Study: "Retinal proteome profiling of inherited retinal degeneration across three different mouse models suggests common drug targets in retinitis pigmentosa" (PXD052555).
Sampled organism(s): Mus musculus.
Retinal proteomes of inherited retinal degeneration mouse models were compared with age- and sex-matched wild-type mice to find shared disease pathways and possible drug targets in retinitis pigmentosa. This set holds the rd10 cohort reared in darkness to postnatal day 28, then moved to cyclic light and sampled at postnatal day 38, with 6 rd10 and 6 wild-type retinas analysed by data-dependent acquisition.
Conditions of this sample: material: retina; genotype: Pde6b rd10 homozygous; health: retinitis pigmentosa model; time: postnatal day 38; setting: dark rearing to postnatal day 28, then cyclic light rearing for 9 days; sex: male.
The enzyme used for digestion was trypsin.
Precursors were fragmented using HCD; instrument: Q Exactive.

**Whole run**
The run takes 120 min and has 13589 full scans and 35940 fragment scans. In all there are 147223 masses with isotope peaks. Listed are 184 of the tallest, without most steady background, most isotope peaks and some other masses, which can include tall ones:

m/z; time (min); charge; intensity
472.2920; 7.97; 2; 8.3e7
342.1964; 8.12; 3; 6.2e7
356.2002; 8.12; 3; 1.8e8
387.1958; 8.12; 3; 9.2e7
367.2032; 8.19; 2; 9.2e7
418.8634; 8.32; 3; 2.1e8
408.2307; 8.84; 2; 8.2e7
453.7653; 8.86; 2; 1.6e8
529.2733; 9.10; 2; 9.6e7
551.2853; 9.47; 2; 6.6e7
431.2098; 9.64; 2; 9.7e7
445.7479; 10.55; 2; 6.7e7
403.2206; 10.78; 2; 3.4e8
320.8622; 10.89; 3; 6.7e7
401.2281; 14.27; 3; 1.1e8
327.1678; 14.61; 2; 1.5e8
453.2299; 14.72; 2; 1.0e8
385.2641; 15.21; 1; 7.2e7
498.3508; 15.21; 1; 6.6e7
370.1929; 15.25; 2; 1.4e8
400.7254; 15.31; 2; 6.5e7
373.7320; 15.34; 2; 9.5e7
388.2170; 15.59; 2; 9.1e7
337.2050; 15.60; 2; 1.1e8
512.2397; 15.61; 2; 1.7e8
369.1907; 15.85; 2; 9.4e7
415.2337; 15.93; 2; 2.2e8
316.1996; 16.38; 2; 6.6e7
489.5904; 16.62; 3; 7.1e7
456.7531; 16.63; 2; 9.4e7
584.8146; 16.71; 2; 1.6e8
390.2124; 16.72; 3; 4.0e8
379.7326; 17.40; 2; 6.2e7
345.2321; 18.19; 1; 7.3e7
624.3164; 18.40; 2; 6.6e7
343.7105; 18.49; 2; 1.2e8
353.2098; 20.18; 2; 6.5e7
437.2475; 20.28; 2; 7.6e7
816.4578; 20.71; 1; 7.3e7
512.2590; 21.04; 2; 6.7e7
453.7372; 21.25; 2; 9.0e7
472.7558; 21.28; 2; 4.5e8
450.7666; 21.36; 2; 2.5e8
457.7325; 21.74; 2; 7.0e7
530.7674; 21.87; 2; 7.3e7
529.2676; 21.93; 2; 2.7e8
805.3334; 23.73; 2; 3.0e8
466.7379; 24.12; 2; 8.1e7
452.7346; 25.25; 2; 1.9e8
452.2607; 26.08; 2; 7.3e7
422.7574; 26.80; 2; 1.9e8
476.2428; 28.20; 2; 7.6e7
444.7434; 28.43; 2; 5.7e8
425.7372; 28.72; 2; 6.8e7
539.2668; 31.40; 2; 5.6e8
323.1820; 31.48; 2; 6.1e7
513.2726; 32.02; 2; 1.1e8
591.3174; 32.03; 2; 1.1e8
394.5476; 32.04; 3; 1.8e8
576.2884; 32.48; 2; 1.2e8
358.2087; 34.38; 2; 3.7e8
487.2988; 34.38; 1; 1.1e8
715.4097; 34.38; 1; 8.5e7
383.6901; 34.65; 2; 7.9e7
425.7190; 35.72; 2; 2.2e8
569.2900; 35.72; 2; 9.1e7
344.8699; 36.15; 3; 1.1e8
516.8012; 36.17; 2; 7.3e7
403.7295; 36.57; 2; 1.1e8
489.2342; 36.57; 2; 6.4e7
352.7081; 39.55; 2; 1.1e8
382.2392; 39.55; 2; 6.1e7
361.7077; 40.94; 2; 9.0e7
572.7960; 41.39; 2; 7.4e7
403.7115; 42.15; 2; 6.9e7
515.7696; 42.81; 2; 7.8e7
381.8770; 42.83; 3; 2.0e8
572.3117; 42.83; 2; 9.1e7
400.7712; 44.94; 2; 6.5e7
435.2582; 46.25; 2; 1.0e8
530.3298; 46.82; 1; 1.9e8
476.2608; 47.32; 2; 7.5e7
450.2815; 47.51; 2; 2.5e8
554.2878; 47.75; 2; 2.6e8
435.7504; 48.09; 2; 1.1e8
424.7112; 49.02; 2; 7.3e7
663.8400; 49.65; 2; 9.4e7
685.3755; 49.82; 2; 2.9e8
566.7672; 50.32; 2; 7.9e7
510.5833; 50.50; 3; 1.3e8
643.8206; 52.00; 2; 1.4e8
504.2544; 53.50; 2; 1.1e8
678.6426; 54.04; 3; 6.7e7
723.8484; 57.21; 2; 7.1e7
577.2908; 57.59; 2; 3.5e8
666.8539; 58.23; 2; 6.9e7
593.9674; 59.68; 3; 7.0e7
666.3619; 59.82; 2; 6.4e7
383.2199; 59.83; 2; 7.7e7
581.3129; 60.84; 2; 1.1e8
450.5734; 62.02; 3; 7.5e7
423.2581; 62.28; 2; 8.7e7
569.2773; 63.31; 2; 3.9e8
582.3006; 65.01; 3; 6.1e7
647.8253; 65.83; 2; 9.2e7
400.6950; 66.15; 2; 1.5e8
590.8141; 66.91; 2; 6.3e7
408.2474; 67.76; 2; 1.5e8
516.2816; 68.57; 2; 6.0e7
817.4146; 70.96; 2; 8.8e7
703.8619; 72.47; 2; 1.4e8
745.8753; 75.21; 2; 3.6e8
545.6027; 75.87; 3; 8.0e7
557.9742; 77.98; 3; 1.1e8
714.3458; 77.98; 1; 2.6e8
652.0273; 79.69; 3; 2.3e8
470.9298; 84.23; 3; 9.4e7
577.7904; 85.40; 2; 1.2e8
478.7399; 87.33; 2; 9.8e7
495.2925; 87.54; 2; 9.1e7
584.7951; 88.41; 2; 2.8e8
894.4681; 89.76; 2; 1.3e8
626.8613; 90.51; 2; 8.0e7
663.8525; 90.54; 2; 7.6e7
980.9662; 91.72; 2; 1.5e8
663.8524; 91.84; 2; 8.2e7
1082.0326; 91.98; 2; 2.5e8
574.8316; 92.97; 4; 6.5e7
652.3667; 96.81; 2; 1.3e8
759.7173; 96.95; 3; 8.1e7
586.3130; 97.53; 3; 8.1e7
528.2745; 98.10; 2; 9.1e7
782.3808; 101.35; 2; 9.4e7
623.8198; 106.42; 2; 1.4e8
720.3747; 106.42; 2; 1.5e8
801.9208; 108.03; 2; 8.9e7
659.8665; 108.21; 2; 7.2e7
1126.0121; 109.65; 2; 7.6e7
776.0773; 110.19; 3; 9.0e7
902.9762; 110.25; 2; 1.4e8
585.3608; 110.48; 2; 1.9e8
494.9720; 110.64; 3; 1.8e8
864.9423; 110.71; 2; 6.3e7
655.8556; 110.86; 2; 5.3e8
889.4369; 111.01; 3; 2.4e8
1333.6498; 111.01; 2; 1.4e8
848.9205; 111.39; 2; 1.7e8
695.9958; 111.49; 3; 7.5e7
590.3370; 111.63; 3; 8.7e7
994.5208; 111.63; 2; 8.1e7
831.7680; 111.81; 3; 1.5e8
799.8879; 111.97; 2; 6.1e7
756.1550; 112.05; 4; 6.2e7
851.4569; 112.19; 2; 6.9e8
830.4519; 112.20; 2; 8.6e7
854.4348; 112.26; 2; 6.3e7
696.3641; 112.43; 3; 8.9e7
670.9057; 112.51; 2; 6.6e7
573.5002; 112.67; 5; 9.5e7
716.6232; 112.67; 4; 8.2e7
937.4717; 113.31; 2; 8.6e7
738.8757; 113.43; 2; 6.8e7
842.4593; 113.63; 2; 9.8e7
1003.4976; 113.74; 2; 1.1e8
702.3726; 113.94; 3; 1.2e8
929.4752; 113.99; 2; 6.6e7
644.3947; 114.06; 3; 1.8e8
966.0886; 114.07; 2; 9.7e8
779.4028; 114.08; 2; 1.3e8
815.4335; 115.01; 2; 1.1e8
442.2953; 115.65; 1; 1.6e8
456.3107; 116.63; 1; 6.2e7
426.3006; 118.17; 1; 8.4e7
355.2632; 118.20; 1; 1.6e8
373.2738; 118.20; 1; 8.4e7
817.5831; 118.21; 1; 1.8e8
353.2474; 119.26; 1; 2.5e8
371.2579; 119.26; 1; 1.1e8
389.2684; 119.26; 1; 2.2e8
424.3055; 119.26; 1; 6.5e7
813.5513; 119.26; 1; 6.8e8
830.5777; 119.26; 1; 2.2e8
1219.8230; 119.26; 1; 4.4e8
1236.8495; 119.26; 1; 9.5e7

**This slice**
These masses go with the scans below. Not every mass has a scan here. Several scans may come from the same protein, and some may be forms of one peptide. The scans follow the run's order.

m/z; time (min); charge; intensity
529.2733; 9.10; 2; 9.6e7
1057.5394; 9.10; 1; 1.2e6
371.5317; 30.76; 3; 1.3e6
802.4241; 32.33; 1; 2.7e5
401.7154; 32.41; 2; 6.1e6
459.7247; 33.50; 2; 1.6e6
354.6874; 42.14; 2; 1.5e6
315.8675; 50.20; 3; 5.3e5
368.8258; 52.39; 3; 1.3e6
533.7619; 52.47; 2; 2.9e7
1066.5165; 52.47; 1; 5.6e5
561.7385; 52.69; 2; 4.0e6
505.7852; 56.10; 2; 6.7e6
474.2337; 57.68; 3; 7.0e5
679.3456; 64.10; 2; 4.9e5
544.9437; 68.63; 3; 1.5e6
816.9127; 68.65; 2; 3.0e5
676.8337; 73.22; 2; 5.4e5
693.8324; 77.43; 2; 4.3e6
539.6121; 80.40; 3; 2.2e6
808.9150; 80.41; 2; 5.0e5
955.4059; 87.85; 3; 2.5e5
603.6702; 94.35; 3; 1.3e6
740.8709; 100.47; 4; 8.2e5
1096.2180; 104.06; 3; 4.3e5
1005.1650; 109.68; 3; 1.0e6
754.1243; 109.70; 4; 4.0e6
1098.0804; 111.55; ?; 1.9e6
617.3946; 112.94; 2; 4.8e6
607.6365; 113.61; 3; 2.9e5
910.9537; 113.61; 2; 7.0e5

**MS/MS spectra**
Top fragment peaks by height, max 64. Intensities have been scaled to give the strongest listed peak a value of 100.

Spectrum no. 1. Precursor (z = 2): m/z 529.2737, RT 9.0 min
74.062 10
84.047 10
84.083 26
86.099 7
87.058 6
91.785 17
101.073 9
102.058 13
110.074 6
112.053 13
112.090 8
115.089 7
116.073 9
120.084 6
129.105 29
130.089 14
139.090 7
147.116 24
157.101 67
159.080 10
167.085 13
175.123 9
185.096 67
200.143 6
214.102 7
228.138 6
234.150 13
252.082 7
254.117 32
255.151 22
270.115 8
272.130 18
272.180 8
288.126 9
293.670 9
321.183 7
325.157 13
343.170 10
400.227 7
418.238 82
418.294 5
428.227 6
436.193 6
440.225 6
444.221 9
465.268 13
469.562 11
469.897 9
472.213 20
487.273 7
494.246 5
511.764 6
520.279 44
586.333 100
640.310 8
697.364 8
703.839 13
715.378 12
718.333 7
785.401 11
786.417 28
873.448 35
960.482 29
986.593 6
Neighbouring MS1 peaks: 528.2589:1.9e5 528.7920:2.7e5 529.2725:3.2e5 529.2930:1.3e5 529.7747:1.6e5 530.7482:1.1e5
Fragment matches: b_2 272.130; y_5^2+ 293.670; b_3-H2O 325.157; b_3 343.170; y_3 400.227; a_4 444.221; b_4 472.213; y_5 586.333; b_6-H2O 640.310; y_6-H2O 697.364; y_6 715.378; y_7 786.417
First choice: N(+0.98)RAEVSQPR, probable, 90%
Protein: Ubiquitin-like modifier-activating enzyme 1 (Uba1, Q02053)

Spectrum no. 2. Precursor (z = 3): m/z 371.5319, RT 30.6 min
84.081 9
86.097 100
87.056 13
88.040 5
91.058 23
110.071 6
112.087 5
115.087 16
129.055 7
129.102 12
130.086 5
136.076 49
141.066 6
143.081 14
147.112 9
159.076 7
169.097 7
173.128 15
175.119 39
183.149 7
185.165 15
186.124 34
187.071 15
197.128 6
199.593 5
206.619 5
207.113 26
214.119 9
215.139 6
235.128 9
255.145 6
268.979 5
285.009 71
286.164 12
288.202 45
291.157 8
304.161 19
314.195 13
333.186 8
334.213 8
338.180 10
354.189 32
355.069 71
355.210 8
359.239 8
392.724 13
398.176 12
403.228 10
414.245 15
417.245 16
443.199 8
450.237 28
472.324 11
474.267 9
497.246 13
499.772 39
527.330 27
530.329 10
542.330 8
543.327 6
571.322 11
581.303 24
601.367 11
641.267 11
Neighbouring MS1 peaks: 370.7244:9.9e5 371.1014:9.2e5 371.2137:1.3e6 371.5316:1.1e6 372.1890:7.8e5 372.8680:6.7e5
Fragment matches: immonium L/I 86.097; a_1 87.056; immonium D 88.040; immonium R-NH3 112.087; y_1 175.119; y_5^2+ 286.164; y_2 288.202; y_3 403.228; b_4 443.199; y_4 474.267; y_9^2+ 499.772; y_5 571.322
First choice: (+57.02)-GGDRVPADLR, likely, 65%; GGD(+57.02)RVPADLR, unlikely, 10%
Protein: Sodium/potassium-transporting ATPase subunit alpha-3 (Atp1a3, Q6PIC6) (or a close relative), if the peptide is right

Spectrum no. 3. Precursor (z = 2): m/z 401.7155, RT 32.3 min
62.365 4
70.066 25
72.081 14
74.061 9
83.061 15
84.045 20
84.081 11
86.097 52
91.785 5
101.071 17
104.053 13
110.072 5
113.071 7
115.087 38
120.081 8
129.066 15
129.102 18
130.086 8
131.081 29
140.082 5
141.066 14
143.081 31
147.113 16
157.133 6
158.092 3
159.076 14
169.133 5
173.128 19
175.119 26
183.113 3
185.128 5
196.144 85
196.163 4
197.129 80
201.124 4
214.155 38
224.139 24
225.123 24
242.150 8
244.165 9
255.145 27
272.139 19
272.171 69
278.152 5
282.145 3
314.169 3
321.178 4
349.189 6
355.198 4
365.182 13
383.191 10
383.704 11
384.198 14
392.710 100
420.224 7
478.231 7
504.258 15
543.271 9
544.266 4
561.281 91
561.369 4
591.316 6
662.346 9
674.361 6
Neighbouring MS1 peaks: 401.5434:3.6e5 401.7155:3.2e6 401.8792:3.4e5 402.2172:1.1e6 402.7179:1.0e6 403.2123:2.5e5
Fragment matches: immonium P 70.066; immonium T 74.061; immonium Q-NH3 84.045; immonium L/I 86.097; a_1 101.071; immonium M 104.053; GT-CO internal 131.081; GT-H2O internal 141.066; y_1-NH3 158.092; GT internal 159.076; y_1 175.119; a_2 214.155; b_2-H2O 224.139; b_2-NH3 225.123; b_2 242.150; y_2-NH3 255.145; y_5-H2O^2+ 272.139; y_2 272.171; b_3-NH3 282.145; b_4-NH3 383.191; parent-H2O^2+ 392.710; y_4 504.258; y_5-H2O 543.271; y_5 561.281; y_6 674.361
First choice: QLGTMPR, confident, 99%
Protein: Glial fibrillary acidic protein (Gfap, P03995)

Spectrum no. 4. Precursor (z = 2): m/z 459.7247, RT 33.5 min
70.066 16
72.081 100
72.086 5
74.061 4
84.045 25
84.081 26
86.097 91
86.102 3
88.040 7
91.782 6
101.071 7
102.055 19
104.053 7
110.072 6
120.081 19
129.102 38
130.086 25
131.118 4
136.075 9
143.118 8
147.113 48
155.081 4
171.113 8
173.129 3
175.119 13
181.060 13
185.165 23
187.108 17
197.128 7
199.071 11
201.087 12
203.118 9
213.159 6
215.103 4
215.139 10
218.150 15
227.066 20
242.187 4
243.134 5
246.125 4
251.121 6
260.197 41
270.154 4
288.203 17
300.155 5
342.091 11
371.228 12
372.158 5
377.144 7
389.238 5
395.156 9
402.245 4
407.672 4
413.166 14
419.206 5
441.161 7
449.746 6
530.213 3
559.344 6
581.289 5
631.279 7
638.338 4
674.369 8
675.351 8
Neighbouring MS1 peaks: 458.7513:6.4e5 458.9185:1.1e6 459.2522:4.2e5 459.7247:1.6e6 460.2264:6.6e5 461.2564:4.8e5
Fragment matches: immonium V 72.081; immonium E-H2O 84.045; immonium K-NH3 84.081; immonium L/I 86.097; immonium D 88.040; a_1 102.055; y_1-H2O 129.102; y_1-NH3 130.086; VA-CO internal 143.118; y_1 147.113; VA internal 171.113; DV-CO internal 187.108; AE internal 201.087; DV internal 215.103; EL-CO internal 215.139; b_2-H2O 227.066; y_2-H2O 242.187; EL internal 243.134; y_2 260.197; VAE internal 300.155; b_3-H2O 342.091; y_3-H2O 371.228; y_3 389.238; b_4-H2O 441.161; b_5 530.213; y_5 559.344; y_6 674.369
First choice: EDDVAELK, confident, 99%
Protein: Rap1 GTPase-GDP dissociation stimulator 1 (Rap1gds1, E9Q912)

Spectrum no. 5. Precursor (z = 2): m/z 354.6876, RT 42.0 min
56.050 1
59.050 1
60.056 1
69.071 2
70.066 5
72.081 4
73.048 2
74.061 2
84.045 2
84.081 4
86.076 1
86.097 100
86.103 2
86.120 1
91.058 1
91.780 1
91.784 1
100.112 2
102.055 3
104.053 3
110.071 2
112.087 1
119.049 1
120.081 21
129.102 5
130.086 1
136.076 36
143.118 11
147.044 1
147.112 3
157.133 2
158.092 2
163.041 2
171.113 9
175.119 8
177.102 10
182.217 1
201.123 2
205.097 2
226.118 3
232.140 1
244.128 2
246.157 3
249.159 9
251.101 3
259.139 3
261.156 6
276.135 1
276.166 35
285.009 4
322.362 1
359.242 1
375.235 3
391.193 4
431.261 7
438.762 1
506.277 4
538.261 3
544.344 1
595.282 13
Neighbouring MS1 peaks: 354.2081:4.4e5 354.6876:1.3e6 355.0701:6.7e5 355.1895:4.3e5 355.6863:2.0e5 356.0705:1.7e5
Fragment matches: no assignments
First choice: unidentified

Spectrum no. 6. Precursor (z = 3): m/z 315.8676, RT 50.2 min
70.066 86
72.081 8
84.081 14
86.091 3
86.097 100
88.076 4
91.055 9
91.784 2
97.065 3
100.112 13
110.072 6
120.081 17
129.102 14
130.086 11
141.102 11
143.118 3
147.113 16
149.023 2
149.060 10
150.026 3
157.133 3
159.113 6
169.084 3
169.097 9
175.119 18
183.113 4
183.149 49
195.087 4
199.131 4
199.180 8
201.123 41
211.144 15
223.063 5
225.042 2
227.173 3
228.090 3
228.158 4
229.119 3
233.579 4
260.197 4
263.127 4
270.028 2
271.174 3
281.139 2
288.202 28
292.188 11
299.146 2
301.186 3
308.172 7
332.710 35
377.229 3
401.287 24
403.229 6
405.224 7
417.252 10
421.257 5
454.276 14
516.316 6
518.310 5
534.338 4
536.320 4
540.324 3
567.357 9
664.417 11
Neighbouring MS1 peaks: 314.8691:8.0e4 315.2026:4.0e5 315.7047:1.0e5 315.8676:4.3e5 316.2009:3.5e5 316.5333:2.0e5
Fragment matches: immonium P 70.066; immonium K-NH3 84.081; immonium L/I 86.097; immonium H 110.072; y_1-H2O 129.102; y_1-NH3 130.086; a_2 141.102; y_1 147.113; b_2 169.097; PL-CO internal 183.149; GH internal 195.087; y_3^2+ 199.131; PL internal 211.144; y_2 260.197; y_8^3+ 292.188; LGH internal 308.172; y_6^2+ 332.710; PLGH internal 405.224; LGHI internal 421.257; y_4 454.276; PLGHI internal 518.310; y_5 567.357; y_6 664.417
First choice: APLPLGHIK, confident, 99%
Protein: Leukotriene A-4 hydrolase (Lta4h, P24527)

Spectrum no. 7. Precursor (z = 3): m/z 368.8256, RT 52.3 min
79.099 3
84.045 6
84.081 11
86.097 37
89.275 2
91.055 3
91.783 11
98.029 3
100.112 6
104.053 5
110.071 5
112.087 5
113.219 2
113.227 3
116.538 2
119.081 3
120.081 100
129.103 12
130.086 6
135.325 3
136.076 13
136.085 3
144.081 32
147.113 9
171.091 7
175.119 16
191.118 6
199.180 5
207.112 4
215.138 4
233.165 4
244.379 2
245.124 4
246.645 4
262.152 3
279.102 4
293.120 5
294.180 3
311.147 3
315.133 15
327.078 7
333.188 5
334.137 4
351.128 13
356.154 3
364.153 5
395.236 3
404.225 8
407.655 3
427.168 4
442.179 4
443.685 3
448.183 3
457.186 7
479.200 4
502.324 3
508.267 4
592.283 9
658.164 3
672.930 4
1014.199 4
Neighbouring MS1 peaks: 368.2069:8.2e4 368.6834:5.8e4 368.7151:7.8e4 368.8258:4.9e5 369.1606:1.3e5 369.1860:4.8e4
Fragment matches: immonium L/I 86.097; immonium R-NH3 112.087; immonium F 120.081; y_1 175.119; a_2 191.118; LT internal 215.138; y_2-NH3 245.124; y_2 262.152; y_5^2+ 279.102; y_3 333.188; b_3 334.137; y_4 404.225; y_8^2+ 443.685; y_9^2+ 479.200
First choice: FADLTDAASR with a calcium ion in place of two protons (+37.947 Da) (unlocalised), likely, 75%
Protein: Glial fibrillary acidic protein (Gfap, P03995), if the peptide is right

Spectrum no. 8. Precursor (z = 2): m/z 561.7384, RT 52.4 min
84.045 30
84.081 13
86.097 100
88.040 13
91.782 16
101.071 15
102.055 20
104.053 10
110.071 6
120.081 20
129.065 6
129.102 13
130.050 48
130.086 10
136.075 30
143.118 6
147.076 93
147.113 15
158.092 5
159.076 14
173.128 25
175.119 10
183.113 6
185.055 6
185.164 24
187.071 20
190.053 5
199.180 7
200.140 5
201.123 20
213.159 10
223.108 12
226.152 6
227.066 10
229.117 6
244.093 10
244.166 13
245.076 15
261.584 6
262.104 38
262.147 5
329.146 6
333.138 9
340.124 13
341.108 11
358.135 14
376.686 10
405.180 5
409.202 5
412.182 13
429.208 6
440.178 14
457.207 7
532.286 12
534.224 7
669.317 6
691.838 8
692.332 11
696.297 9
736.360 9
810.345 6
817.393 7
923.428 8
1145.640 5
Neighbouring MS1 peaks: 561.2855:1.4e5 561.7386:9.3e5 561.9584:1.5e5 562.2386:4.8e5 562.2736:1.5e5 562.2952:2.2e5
Fragment matches: immonium E-H2O 84.045; immonium D 88.040; a_1 101.071; immonium E 102.055; immonium F 120.081; y_1-H2O 129.065; y_1-NH3 130.050; y_1 147.076; y_2-H2O 244.093; y_2-NH3 245.076; y_2 262.104; NDV internal 329.146; y_3 333.138; b_3-H2O 340.124; b_3-NH3 341.108; b_3 358.135; a_4 429.208; b_4-NH3 440.178; b_4 457.207
First choice: QNDVFGEADQ, confident, 99%
Protein: Rab GDP dissociation inhibitor alpha (Gdi1, P50396)

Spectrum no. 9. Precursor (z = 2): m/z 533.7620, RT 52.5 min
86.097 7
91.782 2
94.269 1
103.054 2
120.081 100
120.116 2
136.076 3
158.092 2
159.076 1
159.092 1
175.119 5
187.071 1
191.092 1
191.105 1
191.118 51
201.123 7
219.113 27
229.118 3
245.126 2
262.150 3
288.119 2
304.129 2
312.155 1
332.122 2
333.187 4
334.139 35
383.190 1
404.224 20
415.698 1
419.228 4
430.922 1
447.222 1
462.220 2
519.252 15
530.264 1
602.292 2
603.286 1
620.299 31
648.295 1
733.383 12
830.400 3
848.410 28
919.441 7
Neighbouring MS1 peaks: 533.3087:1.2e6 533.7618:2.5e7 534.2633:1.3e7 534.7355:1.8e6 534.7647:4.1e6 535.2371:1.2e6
Fragment matches: immonium L/I 86.097; immonium F 120.081; y_1-NH3 158.092; AS internal 159.076; y_1 175.119; AD internal 187.071; a_2 191.118; DL-CO internal 201.123; b_2 219.113; DL internal 229.118; y_2-NH3 245.126; y_2 262.150; TDA internal 288.119; y_3 333.187; b_3 334.139; y_4 404.224; a_4 419.228; b_4 447.222; y_5 519.252; b_5-H2O 530.264; y_6-H2O 602.292; y_6 620.299; y_7 733.383; y_8-H2O 830.400; y_8 848.410; y_9 919.441
First choice: FADLTDAASR, confident, 99%
Protein: Glial fibrillary acidic protein (Gfap, P03995)

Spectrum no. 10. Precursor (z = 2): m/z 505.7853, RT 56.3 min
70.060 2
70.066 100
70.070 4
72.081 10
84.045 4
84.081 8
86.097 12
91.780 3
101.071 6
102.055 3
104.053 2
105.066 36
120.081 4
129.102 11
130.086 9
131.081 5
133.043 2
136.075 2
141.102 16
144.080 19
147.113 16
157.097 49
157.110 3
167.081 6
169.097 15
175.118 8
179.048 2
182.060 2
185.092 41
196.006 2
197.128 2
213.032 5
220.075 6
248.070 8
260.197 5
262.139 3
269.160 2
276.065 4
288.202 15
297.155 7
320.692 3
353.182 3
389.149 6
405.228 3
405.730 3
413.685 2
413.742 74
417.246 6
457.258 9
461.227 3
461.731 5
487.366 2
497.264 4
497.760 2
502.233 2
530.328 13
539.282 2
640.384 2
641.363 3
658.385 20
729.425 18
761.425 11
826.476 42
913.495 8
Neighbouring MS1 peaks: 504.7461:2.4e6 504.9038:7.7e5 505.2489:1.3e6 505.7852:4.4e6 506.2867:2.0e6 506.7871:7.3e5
Fragment matches: immonium P 70.066; immonium E-H2O 84.045; immonium L/I 86.097; immonium Q 101.071; immonium E 102.055; PA-CO internal 141.102; a_2 157.097; y_1-H2O 157.110; b_2-H2O 167.081; PA internal 169.097; y_1 175.118; b_2 185.092; y_2 288.202; PAQ internal 297.155; y_5-H2O^2+ 320.692; b_4 353.182; y_7-NH3^2+ 405.228; y_7-NH3^2+ isotope 405.730; y_7^2+ 413.742; y_3 417.246; y_8^2+ 457.258; y_4 530.328; PAQLE internal 539.282; y_5-NH3 641.363; y_5 658.385; y_6 729.425; y_7 826.476
First choice: PSPAQLELR, confident, 99%
Protein: Pyridoxal kinase (Pdxk, Q8K183)

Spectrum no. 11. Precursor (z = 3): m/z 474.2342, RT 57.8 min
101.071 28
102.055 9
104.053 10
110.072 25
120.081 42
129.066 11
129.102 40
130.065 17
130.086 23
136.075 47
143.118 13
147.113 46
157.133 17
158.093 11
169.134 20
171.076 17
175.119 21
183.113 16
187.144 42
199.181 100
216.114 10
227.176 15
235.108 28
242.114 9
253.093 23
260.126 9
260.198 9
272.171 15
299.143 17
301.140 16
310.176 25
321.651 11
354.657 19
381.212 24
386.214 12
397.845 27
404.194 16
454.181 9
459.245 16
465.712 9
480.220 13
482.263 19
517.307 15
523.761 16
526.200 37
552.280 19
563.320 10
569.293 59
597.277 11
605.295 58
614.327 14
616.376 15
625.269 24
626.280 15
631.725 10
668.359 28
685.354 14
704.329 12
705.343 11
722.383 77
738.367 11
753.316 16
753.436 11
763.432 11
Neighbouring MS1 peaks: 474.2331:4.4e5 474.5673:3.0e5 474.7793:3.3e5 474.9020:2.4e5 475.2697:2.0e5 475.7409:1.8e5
Fragment matches: immonium Q 101.071; immonium H 110.072; y_1-H2O 129.102; y_1-NH3 130.086; immonium Y 136.075; y_1 147.113; y_2 310.176; y_3 381.212; HDVQ internal 480.220; y_4 482.263; b_4 526.200; y_5 569.293; a_5 597.277; b_5 625.269; y_6 668.359; b_6 753.316
First choice: SWHDVQVSTAYK, confident, 99%
Protein: a variant or close relative of Tumor protein D54 (Tpd52l2, Q9CYZ2)

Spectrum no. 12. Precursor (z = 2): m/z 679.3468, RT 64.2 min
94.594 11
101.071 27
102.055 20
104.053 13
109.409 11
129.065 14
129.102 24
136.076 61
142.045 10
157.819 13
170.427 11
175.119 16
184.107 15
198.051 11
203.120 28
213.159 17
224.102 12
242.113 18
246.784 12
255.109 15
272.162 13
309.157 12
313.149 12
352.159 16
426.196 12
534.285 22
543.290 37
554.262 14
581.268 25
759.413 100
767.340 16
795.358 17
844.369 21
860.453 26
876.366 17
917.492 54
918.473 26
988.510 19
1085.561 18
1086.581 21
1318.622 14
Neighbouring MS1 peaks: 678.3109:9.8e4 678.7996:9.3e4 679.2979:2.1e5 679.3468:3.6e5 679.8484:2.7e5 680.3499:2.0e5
Fragment matches: a_2 101.071; b_2 129.065; y_1 175.119; SGP-H2O internal 224.102; SGP internal 242.113; b_4-H2O 255.109; ASGP internal 313.149; b_5-H2O 352.159; y_11-H2O^2+ 534.285; y_11^2+ 543.290; b_8-H2O 581.268; y_7 759.413; y_8 860.453; y_9 917.492; y_10 988.510; y_11 1085.561
First choice: GASGPAGTP(+15.99)GLFGPR, likely, 65%
Protein: Type IV collagen alpha 6 chain (Col4a6, Q9ESQ1), if the peptide is right

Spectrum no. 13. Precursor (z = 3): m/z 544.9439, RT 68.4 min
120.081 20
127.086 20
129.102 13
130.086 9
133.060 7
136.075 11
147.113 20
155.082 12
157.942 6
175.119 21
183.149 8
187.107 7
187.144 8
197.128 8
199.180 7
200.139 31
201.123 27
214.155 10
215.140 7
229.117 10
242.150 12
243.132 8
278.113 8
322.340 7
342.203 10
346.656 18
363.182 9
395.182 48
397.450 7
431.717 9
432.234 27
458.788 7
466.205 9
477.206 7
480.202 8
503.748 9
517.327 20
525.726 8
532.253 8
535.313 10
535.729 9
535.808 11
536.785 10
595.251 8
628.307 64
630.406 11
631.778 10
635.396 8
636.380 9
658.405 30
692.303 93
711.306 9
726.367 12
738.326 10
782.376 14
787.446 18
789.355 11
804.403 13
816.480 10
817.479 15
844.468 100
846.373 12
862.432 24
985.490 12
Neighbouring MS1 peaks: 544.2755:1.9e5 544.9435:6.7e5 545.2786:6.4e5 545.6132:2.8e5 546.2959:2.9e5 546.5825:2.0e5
Fragment matches: immonium F 120.081; y_1 175.119; y_6^2+ 346.656; y_7-CH4SO^2+ 363.182; y_7^2+ 395.182; b_3 432.234; y_4 466.205; y_5 595.251; y_6-CH4SO 628.307; a_5 630.406; b_5 658.405; y_6 692.303; y_8-CH4SO 782.376; b_6 787.446; y_7 789.355; b_7 844.468; y_8 846.373
First choice: RFQILEGPPESM(+15.99)GR, confident, 99%
Protein: Rab GDP dissociation inhibitor alpha (Gdi1, P50396)

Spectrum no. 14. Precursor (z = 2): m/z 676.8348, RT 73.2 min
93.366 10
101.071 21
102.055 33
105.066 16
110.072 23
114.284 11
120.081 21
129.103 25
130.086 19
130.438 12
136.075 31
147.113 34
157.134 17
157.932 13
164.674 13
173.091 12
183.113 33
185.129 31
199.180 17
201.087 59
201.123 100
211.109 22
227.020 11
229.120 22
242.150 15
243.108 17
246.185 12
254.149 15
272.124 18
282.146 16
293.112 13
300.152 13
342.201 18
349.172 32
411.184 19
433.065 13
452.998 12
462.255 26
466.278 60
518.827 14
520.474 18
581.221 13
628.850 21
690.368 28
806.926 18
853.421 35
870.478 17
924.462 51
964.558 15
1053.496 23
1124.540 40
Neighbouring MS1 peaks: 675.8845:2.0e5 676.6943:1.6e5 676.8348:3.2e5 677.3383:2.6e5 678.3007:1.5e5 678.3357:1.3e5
Fragment matches: a_1 102.055; y_1-H2O 129.103; y_1-NH3 130.086; immonium Y 136.075; y_1 147.113; AE-CO internal 173.091; AE internal 201.087; a_2 201.123; b_2-H2O 211.109; b_2 229.120; AEA internal 272.124; b_3-H2O 282.146; YE internal 293.112; b_3 300.152; EVL internal 342.201; y_3 349.172; b_4-H2O 411.184; y_4 462.255; y_6 690.368; y_7 853.421; y_8 924.462; y_9 1053.496; y_10 1124.540
First choice: EVAEAYEVLSDK, confident, 99%
Protein: DnaJ homolog subfamily B member 2 (Dnajb2, Q9QYI5)

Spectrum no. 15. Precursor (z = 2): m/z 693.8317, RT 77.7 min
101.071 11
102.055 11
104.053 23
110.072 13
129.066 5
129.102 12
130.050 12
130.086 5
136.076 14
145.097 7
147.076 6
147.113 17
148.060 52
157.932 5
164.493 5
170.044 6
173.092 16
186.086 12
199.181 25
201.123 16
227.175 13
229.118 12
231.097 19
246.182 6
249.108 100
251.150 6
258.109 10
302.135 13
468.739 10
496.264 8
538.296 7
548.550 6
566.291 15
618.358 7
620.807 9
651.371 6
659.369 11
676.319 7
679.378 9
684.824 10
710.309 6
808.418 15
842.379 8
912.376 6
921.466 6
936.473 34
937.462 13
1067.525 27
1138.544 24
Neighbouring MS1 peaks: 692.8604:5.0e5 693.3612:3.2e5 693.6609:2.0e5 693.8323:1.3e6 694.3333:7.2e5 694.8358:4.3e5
Fragment matches: immonium Q 101.071; immonium E 102.055; immonium M 104.053; immonium H 110.072; y_1-H2O 130.050; AT-CO internal 145.097; y_1 148.060; AT internal 173.092; a_2 199.181; LS internal 201.123; b_2 227.175; y_2-H2O 231.097; y_2 249.108; HI internal 251.150; EQ internal 258.109; y_3-H2O 302.135; b_8^2+ 468.739; a_5 538.296; b_5 566.291; b_6 679.378; parent-H2O^2+ 684.824; b_7 808.418; b_8 936.473; b_9 1067.525; b_10 1138.544
First choice: LLSDHIEQMATE, confident, 99%
Protein: Uncharacterized protein KIAA0513 (Kiaa0513, Q8R0A7)

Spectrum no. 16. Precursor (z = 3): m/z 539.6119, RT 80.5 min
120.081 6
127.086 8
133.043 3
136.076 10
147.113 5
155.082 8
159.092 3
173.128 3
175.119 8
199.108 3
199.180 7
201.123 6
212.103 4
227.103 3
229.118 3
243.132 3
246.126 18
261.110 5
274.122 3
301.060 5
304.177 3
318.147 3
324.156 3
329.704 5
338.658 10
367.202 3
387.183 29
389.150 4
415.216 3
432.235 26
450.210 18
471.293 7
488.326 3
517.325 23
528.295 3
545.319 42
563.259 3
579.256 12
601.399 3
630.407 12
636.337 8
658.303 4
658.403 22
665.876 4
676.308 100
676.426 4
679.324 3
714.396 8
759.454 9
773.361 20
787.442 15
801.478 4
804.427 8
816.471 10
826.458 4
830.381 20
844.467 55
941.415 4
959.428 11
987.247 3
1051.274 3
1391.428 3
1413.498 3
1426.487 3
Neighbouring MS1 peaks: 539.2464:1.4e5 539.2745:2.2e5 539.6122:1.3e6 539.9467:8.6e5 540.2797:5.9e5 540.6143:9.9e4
Against scan 13, the neutral mass is about 16.00 Da lighter. The peaks in common include that scan's b_3, b_5, b_6, b_7 and y_1. Moved by the same mass, divided by the ion's charge: scan 13's y_4 to 450.210, y_5 to 579.256, y_6 to 676.308, y_6^2+ to 338.658, y_7 to 773.361.
Fragment matches: immonium F 120.081; GP-CO internal 127.086; GP internal 155.082; y_1 175.119; PE-CO internal 199.108; PE internal 227.103; LE internal 243.132; b_2 304.177; PPE internal 324.156; b_5^2+ 329.704; y_6^2+ 338.658; y_7^2+ 387.183; b_3 432.235; y_4 450.210; a_4 517.325; b_4-NH3 528.295; b_4 545.319; y_5 579.256; a_5 630.407; y_6-H2O 658.303; b_5 658.403; y_6 676.308; a_6 759.454; y_7 773.361; b_6 787.442; a_7 816.471; b_7-H2O 826.458; y_8 830.381; b_7 844.467; y_9-H2O 941.415; y_9 959.428
First choice: RFQILEGPPESMGR, confident, 99%
Protein: Rab GDP dissociation inhibitor alpha (Gdi1, P50396)

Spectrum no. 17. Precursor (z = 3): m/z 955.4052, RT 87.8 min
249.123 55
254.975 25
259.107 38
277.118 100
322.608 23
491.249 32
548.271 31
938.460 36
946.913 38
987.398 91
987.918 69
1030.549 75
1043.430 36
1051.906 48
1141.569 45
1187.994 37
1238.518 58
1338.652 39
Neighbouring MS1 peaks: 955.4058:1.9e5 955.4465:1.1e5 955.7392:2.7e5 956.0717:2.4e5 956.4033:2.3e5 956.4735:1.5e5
Fragment matches: a_2 249.123; b_2-H2O 259.107; b_2 277.118; b_4 491.249; b_5 548.271; y_17^2+ 987.398
First choice: EFITGDVEPTDAESAWHSENEEEDK, possible, 60%
Protein: Nucleosome assembly protein 1-like 4 (Nap1l4, Q78ZA7), if the peptide is right

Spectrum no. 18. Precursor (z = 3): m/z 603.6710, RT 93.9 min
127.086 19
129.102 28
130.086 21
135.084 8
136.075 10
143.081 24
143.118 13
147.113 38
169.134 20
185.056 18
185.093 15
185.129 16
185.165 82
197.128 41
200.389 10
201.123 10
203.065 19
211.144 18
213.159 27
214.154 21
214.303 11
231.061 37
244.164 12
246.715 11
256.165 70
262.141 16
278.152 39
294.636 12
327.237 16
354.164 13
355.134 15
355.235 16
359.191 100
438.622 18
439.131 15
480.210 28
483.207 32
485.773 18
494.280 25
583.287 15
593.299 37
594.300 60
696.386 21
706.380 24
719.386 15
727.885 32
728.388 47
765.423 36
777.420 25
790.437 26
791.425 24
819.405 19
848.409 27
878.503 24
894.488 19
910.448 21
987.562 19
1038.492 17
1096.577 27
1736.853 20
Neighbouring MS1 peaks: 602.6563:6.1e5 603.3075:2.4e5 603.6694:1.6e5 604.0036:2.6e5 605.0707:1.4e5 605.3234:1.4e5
Fragment matches: y_1-H2O 129.102; y_1-NH3 130.086; b_2 143.081; y_1 147.113; b_3 256.165; y_2 262.141; a_4 327.237; b_4 355.235; y_3 359.191; y_14^2+ 727.885; y_14^2+ isotope 728.388; y_7 765.423; y_15^2+ 777.420; y_8 878.503
First choice: AALVGGTTM(+15.99)IIGHVLPDK, probable, 90%
Protein: Dihydropyrimidinase-related protein 5 (Dpysl5, Q9EQF6)

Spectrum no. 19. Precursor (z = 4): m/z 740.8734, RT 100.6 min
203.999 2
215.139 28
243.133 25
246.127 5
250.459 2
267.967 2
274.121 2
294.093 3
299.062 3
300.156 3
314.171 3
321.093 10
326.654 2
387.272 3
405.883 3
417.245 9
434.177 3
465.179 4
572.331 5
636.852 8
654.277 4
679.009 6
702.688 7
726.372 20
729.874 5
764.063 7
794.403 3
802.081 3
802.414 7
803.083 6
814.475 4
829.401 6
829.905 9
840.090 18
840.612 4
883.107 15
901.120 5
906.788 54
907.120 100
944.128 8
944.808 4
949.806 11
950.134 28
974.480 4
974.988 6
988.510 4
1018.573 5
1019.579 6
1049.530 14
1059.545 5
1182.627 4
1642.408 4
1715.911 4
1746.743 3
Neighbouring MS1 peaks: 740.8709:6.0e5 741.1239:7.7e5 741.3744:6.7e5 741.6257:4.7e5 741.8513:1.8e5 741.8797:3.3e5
Fragment matches: a_2 215.139; b_2 243.133; b_3 314.171; y_3 417.245; y_10^2+ 572.331; y_11^2+ 636.852; b_6-NH3 654.277; y_17^3+ 679.009; y_18^3+ 702.688; y_19^3+ 726.372; y_13^2+ 729.874; y_20^3+ 764.063; y_14^2+ 794.403; y_21^3+ 802.081; y_21^3+ isotope 802.414; y_22^3+ 840.090; y_23^3+ 883.107; y_24^3+ 906.788; y_24^3+ isotope 907.120; y_25^3+ 949.806; y_25^3+ isotope 950.134
First choice: LEAENNLAAYRQEADEATLARVDLER, confident, 99%
Protein: Glial fibrillary acidic protein (Gfap, P03995)

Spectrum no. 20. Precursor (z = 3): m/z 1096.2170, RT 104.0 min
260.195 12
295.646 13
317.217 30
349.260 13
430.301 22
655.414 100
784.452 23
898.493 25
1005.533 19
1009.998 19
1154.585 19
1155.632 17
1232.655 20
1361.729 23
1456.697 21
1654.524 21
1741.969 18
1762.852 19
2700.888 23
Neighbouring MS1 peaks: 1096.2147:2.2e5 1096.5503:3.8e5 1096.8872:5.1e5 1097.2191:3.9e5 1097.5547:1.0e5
Fragment matches: y_2 260.195; y_3 317.217; y_4 430.301; y_6 655.414; y_7 784.452; y_8 898.493; b_11 1232.655
First choice: KPPVPLDWAEVQSQGEANADQQNEPQLGLK, possible, 60%
Protein: SUMO-activating enzyme subunit 2 (Uba2, Q9Z1F9), if the peptide is right

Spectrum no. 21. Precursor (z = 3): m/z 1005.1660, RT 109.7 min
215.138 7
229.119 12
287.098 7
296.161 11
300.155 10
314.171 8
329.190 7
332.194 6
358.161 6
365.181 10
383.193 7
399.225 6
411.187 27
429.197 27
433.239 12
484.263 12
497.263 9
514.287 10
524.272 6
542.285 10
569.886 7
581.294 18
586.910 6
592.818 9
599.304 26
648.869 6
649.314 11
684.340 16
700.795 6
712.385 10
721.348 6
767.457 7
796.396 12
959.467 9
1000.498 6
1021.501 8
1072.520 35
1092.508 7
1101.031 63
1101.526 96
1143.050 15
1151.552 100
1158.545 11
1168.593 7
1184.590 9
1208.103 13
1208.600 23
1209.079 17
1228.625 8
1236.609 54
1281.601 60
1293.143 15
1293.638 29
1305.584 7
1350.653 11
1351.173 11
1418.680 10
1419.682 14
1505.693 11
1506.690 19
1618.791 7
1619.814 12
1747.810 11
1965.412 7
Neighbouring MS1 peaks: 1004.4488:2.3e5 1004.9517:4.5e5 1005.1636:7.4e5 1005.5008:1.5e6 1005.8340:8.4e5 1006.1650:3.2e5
Fragment matches: IT internal 215.138; LD internal 229.119; b_3-H2O 296.161; ALD internal 300.155; b_3 314.171; LDLG internal 399.225; b_4-H2O 411.187; b_4 429.197; y_4 484.263; a_5 514.287; b_5-H2O 524.272; b_5 542.285; b_6-H2O 581.294; b_6 599.304; y_6 684.340; b_7 712.385; y_17^2+ 959.467; y_19^2+ 1072.520; y_20-NH3^2+ 1092.508; b_21^2+ 1101.031; b_21^2+ isotope 1101.526; y_21-NH3^2+ 1143.050; y_21^2+ 1151.552; y_22^2+ 1208.103; y_22^2+ isotope 1208.600; y_23^2+ 1236.609; y_11 1281.601; y_24^2+ 1293.143; y_24^2+ isotope 1293.638; y_25^2+ 1350.653; y_12 1418.680; y_12 isotope 1419.682; y_13 1505.693; y_13 isotope 1506.690; y_14 1618.791; y_15 1747.810
First choice: EALDLGITGPEGIEISHPEELEAEATHR, confident, 99%
Protein: Dihydropyrimidinase-related protein 5 (Dpysl5, Q9EQF6)

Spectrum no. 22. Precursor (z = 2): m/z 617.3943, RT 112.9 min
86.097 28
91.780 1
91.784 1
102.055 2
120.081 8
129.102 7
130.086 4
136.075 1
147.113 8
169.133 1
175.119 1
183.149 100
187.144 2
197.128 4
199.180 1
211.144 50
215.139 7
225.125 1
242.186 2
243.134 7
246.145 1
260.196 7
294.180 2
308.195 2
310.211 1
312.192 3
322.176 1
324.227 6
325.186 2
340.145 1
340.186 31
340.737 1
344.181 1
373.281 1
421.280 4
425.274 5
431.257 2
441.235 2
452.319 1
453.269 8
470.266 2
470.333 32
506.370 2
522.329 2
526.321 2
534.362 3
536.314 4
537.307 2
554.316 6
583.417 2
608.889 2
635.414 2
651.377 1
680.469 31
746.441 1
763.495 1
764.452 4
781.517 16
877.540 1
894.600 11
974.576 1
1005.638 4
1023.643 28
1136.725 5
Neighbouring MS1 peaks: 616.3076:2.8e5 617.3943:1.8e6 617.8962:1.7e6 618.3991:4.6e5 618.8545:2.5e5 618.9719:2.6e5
Fragment matches: immonium L/I 86.097; immonium E 102.055; y_1-H2O 129.102; y_1-NH3 130.086; y_1 147.113; a_2 183.149; LT-CO internal 187.144; LT-H2O internal 197.128; b_2 211.144; LT internal 215.139; IE-H2O internal 225.125; y_2-H2O 242.186; IE internal 243.134; y_2 260.196; PLP internal 308.195; a_3 312.192; b_3-H2O 322.176; LPL internal 324.227; b_3 340.186; y_6^2+ 340.737; ELT internal 344.181; y_3 373.281; PLPL internal 421.280; a_4 425.274; ELTP internal 441.235; y_4-H2O 452.319; b_4 453.269; y_4 470.333; a_5 526.321; PLPLL internal 534.362; b_5 554.316; y_5 583.417; b_6 651.377; y_6 680.469; b_7-H2O 746.441; b_7 764.452; y_7 781.517; y_8 894.600; y_9-H2O 1005.638; y_9 1023.643; y_10 1136.725
First choice: PIELTPLPLLK, confident, 99%
Protein: Serine/threonine-protein phosphatase 2A 56 kDa regulatory subunit epsilon isoform (Ppp2r5e, Q61151)

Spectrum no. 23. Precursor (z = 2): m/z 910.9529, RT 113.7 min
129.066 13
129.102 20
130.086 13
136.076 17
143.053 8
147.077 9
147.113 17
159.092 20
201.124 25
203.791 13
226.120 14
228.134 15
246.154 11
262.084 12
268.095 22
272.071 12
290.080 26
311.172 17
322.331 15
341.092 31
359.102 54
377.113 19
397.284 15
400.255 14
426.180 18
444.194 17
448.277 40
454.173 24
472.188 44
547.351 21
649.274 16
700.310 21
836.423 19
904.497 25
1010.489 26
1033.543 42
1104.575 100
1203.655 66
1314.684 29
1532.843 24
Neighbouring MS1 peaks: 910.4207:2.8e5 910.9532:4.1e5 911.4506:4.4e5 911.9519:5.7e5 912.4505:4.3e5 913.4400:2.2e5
Fragment matches: y_1-H2O 129.102; y_1-NH3 130.086; y_1 147.113; SL internal 201.124; QV internal 228.134; a_2 262.084; b_2-H2O 272.071; b_2 290.080; b_3-H2O 359.102; b_3 377.113; y_4 448.277; b_4-H2O 472.188; y_5 547.351; y_8 904.497; y_9 1033.543; y_10 1104.575; y_11 1203.655; y_12-NH3 1314.684
First choice: EC(+57.02)SLQVAEDELVSTLK, confident, 99%
Protein: Ubiquitin-like protein 4A (Ubl4a, P21126)

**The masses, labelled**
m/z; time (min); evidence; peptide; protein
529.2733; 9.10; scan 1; N(+0.98)RAEVSQPR; Uba1
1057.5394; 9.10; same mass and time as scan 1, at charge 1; N(+0.98)RAEVSQPR; Uba1
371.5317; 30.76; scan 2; (+57.02)-GGDRVPADLR (uncertain); Atp1a3 (or a close relative), if the peptide is right
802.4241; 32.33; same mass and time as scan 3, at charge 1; QLGTMPR; Gfap
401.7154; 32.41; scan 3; QLGTMPR; Gfap
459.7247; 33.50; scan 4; EDDVAELK; Rap1gds1
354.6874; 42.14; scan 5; no label; -
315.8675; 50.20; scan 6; APLPLGHIK; Lta4h
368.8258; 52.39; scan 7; FADLTDAASR + a calcium ion in place of two protons (+37.947 Da) (site open) (uncertain); Gfap, if the peptide is right
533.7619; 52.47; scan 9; FADLTDAASR; Gfap
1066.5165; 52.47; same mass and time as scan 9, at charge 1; FADLTDAASR; Gfap
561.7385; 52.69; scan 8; QNDVFGEADQ; Gdi1
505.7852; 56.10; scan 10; PSPAQLELR; Pdxk
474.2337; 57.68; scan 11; SWHDVQVSTAYK; a variant or close relative of Tpd52l2
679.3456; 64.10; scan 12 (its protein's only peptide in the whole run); GASGPAGTP(+15.99)GLFGPR (uncertain); Col4a6, if the peptide is right (rests on one peptide)
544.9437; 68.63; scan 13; RFQILEGPPESM(+15.99)GR; Gdi1
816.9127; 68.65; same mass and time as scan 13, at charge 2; RFQILEGPPESM(+15.99)GR; Gdi1
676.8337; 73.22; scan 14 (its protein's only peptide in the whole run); EVAEAYEVLSDK; Dnajb2 (rests on one peptide)
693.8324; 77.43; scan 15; LLSDHIEQMATE; Kiaa0513
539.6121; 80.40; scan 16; RFQILEGPPESMGR; Gdi1
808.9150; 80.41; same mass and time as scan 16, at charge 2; RFQILEGPPESMGR; Gdi1
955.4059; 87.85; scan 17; EFITGDVEPTDAESAWHSENEEEDK (uncertain); Nap1l4, if the peptide is right
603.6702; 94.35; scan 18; AALVGGTTM(+15.99)IIGHVLPDK; Dpysl5
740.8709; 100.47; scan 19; LEAENNLAAYRQEADEATLARVDLER; Gfap
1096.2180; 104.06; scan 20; KPPVPLDWAEVQSQGEANADQQNEPQLGLK (uncertain); Uba2, if the peptide is right
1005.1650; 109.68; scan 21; EALDLGITGPEGIEISHPEELEAEATHR; Dpysl5
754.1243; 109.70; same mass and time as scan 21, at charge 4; EALDLGITGPEGIEISHPEELEAEATHR; Dpysl5
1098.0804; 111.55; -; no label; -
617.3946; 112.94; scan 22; PIELTPLPLLK; Ppp2r5e
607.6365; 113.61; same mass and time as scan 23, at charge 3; EC(+57.02)SLQVAEDELVSTLK; Ubl4a
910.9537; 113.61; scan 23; EC(+57.02)SLQVAEDELVSTLK; Ubl4a

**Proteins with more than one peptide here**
- Scans 3, 9 and 19: 3 peptides of Glial fibrillary acidic protein (Gfap, P03995). These scans cover residues 27-33, 160-185 and 258-267 of its 430 residues. Scan 7 may belong here too.
- Scans 8, 13 and 16: 2 peptides of Rab GDP dissociation inhibitor alpha (Gdi1, P50396). These scans cover residues 55-68 and 438-447 of its 447 residues.
- Scans 18 and 21: 2 peptides of Dihydropyrimidinase-related protein 5 (Dpysl5, Q9EQF6). These scans cover residues 88-105 and 204-231 of its 564 residues.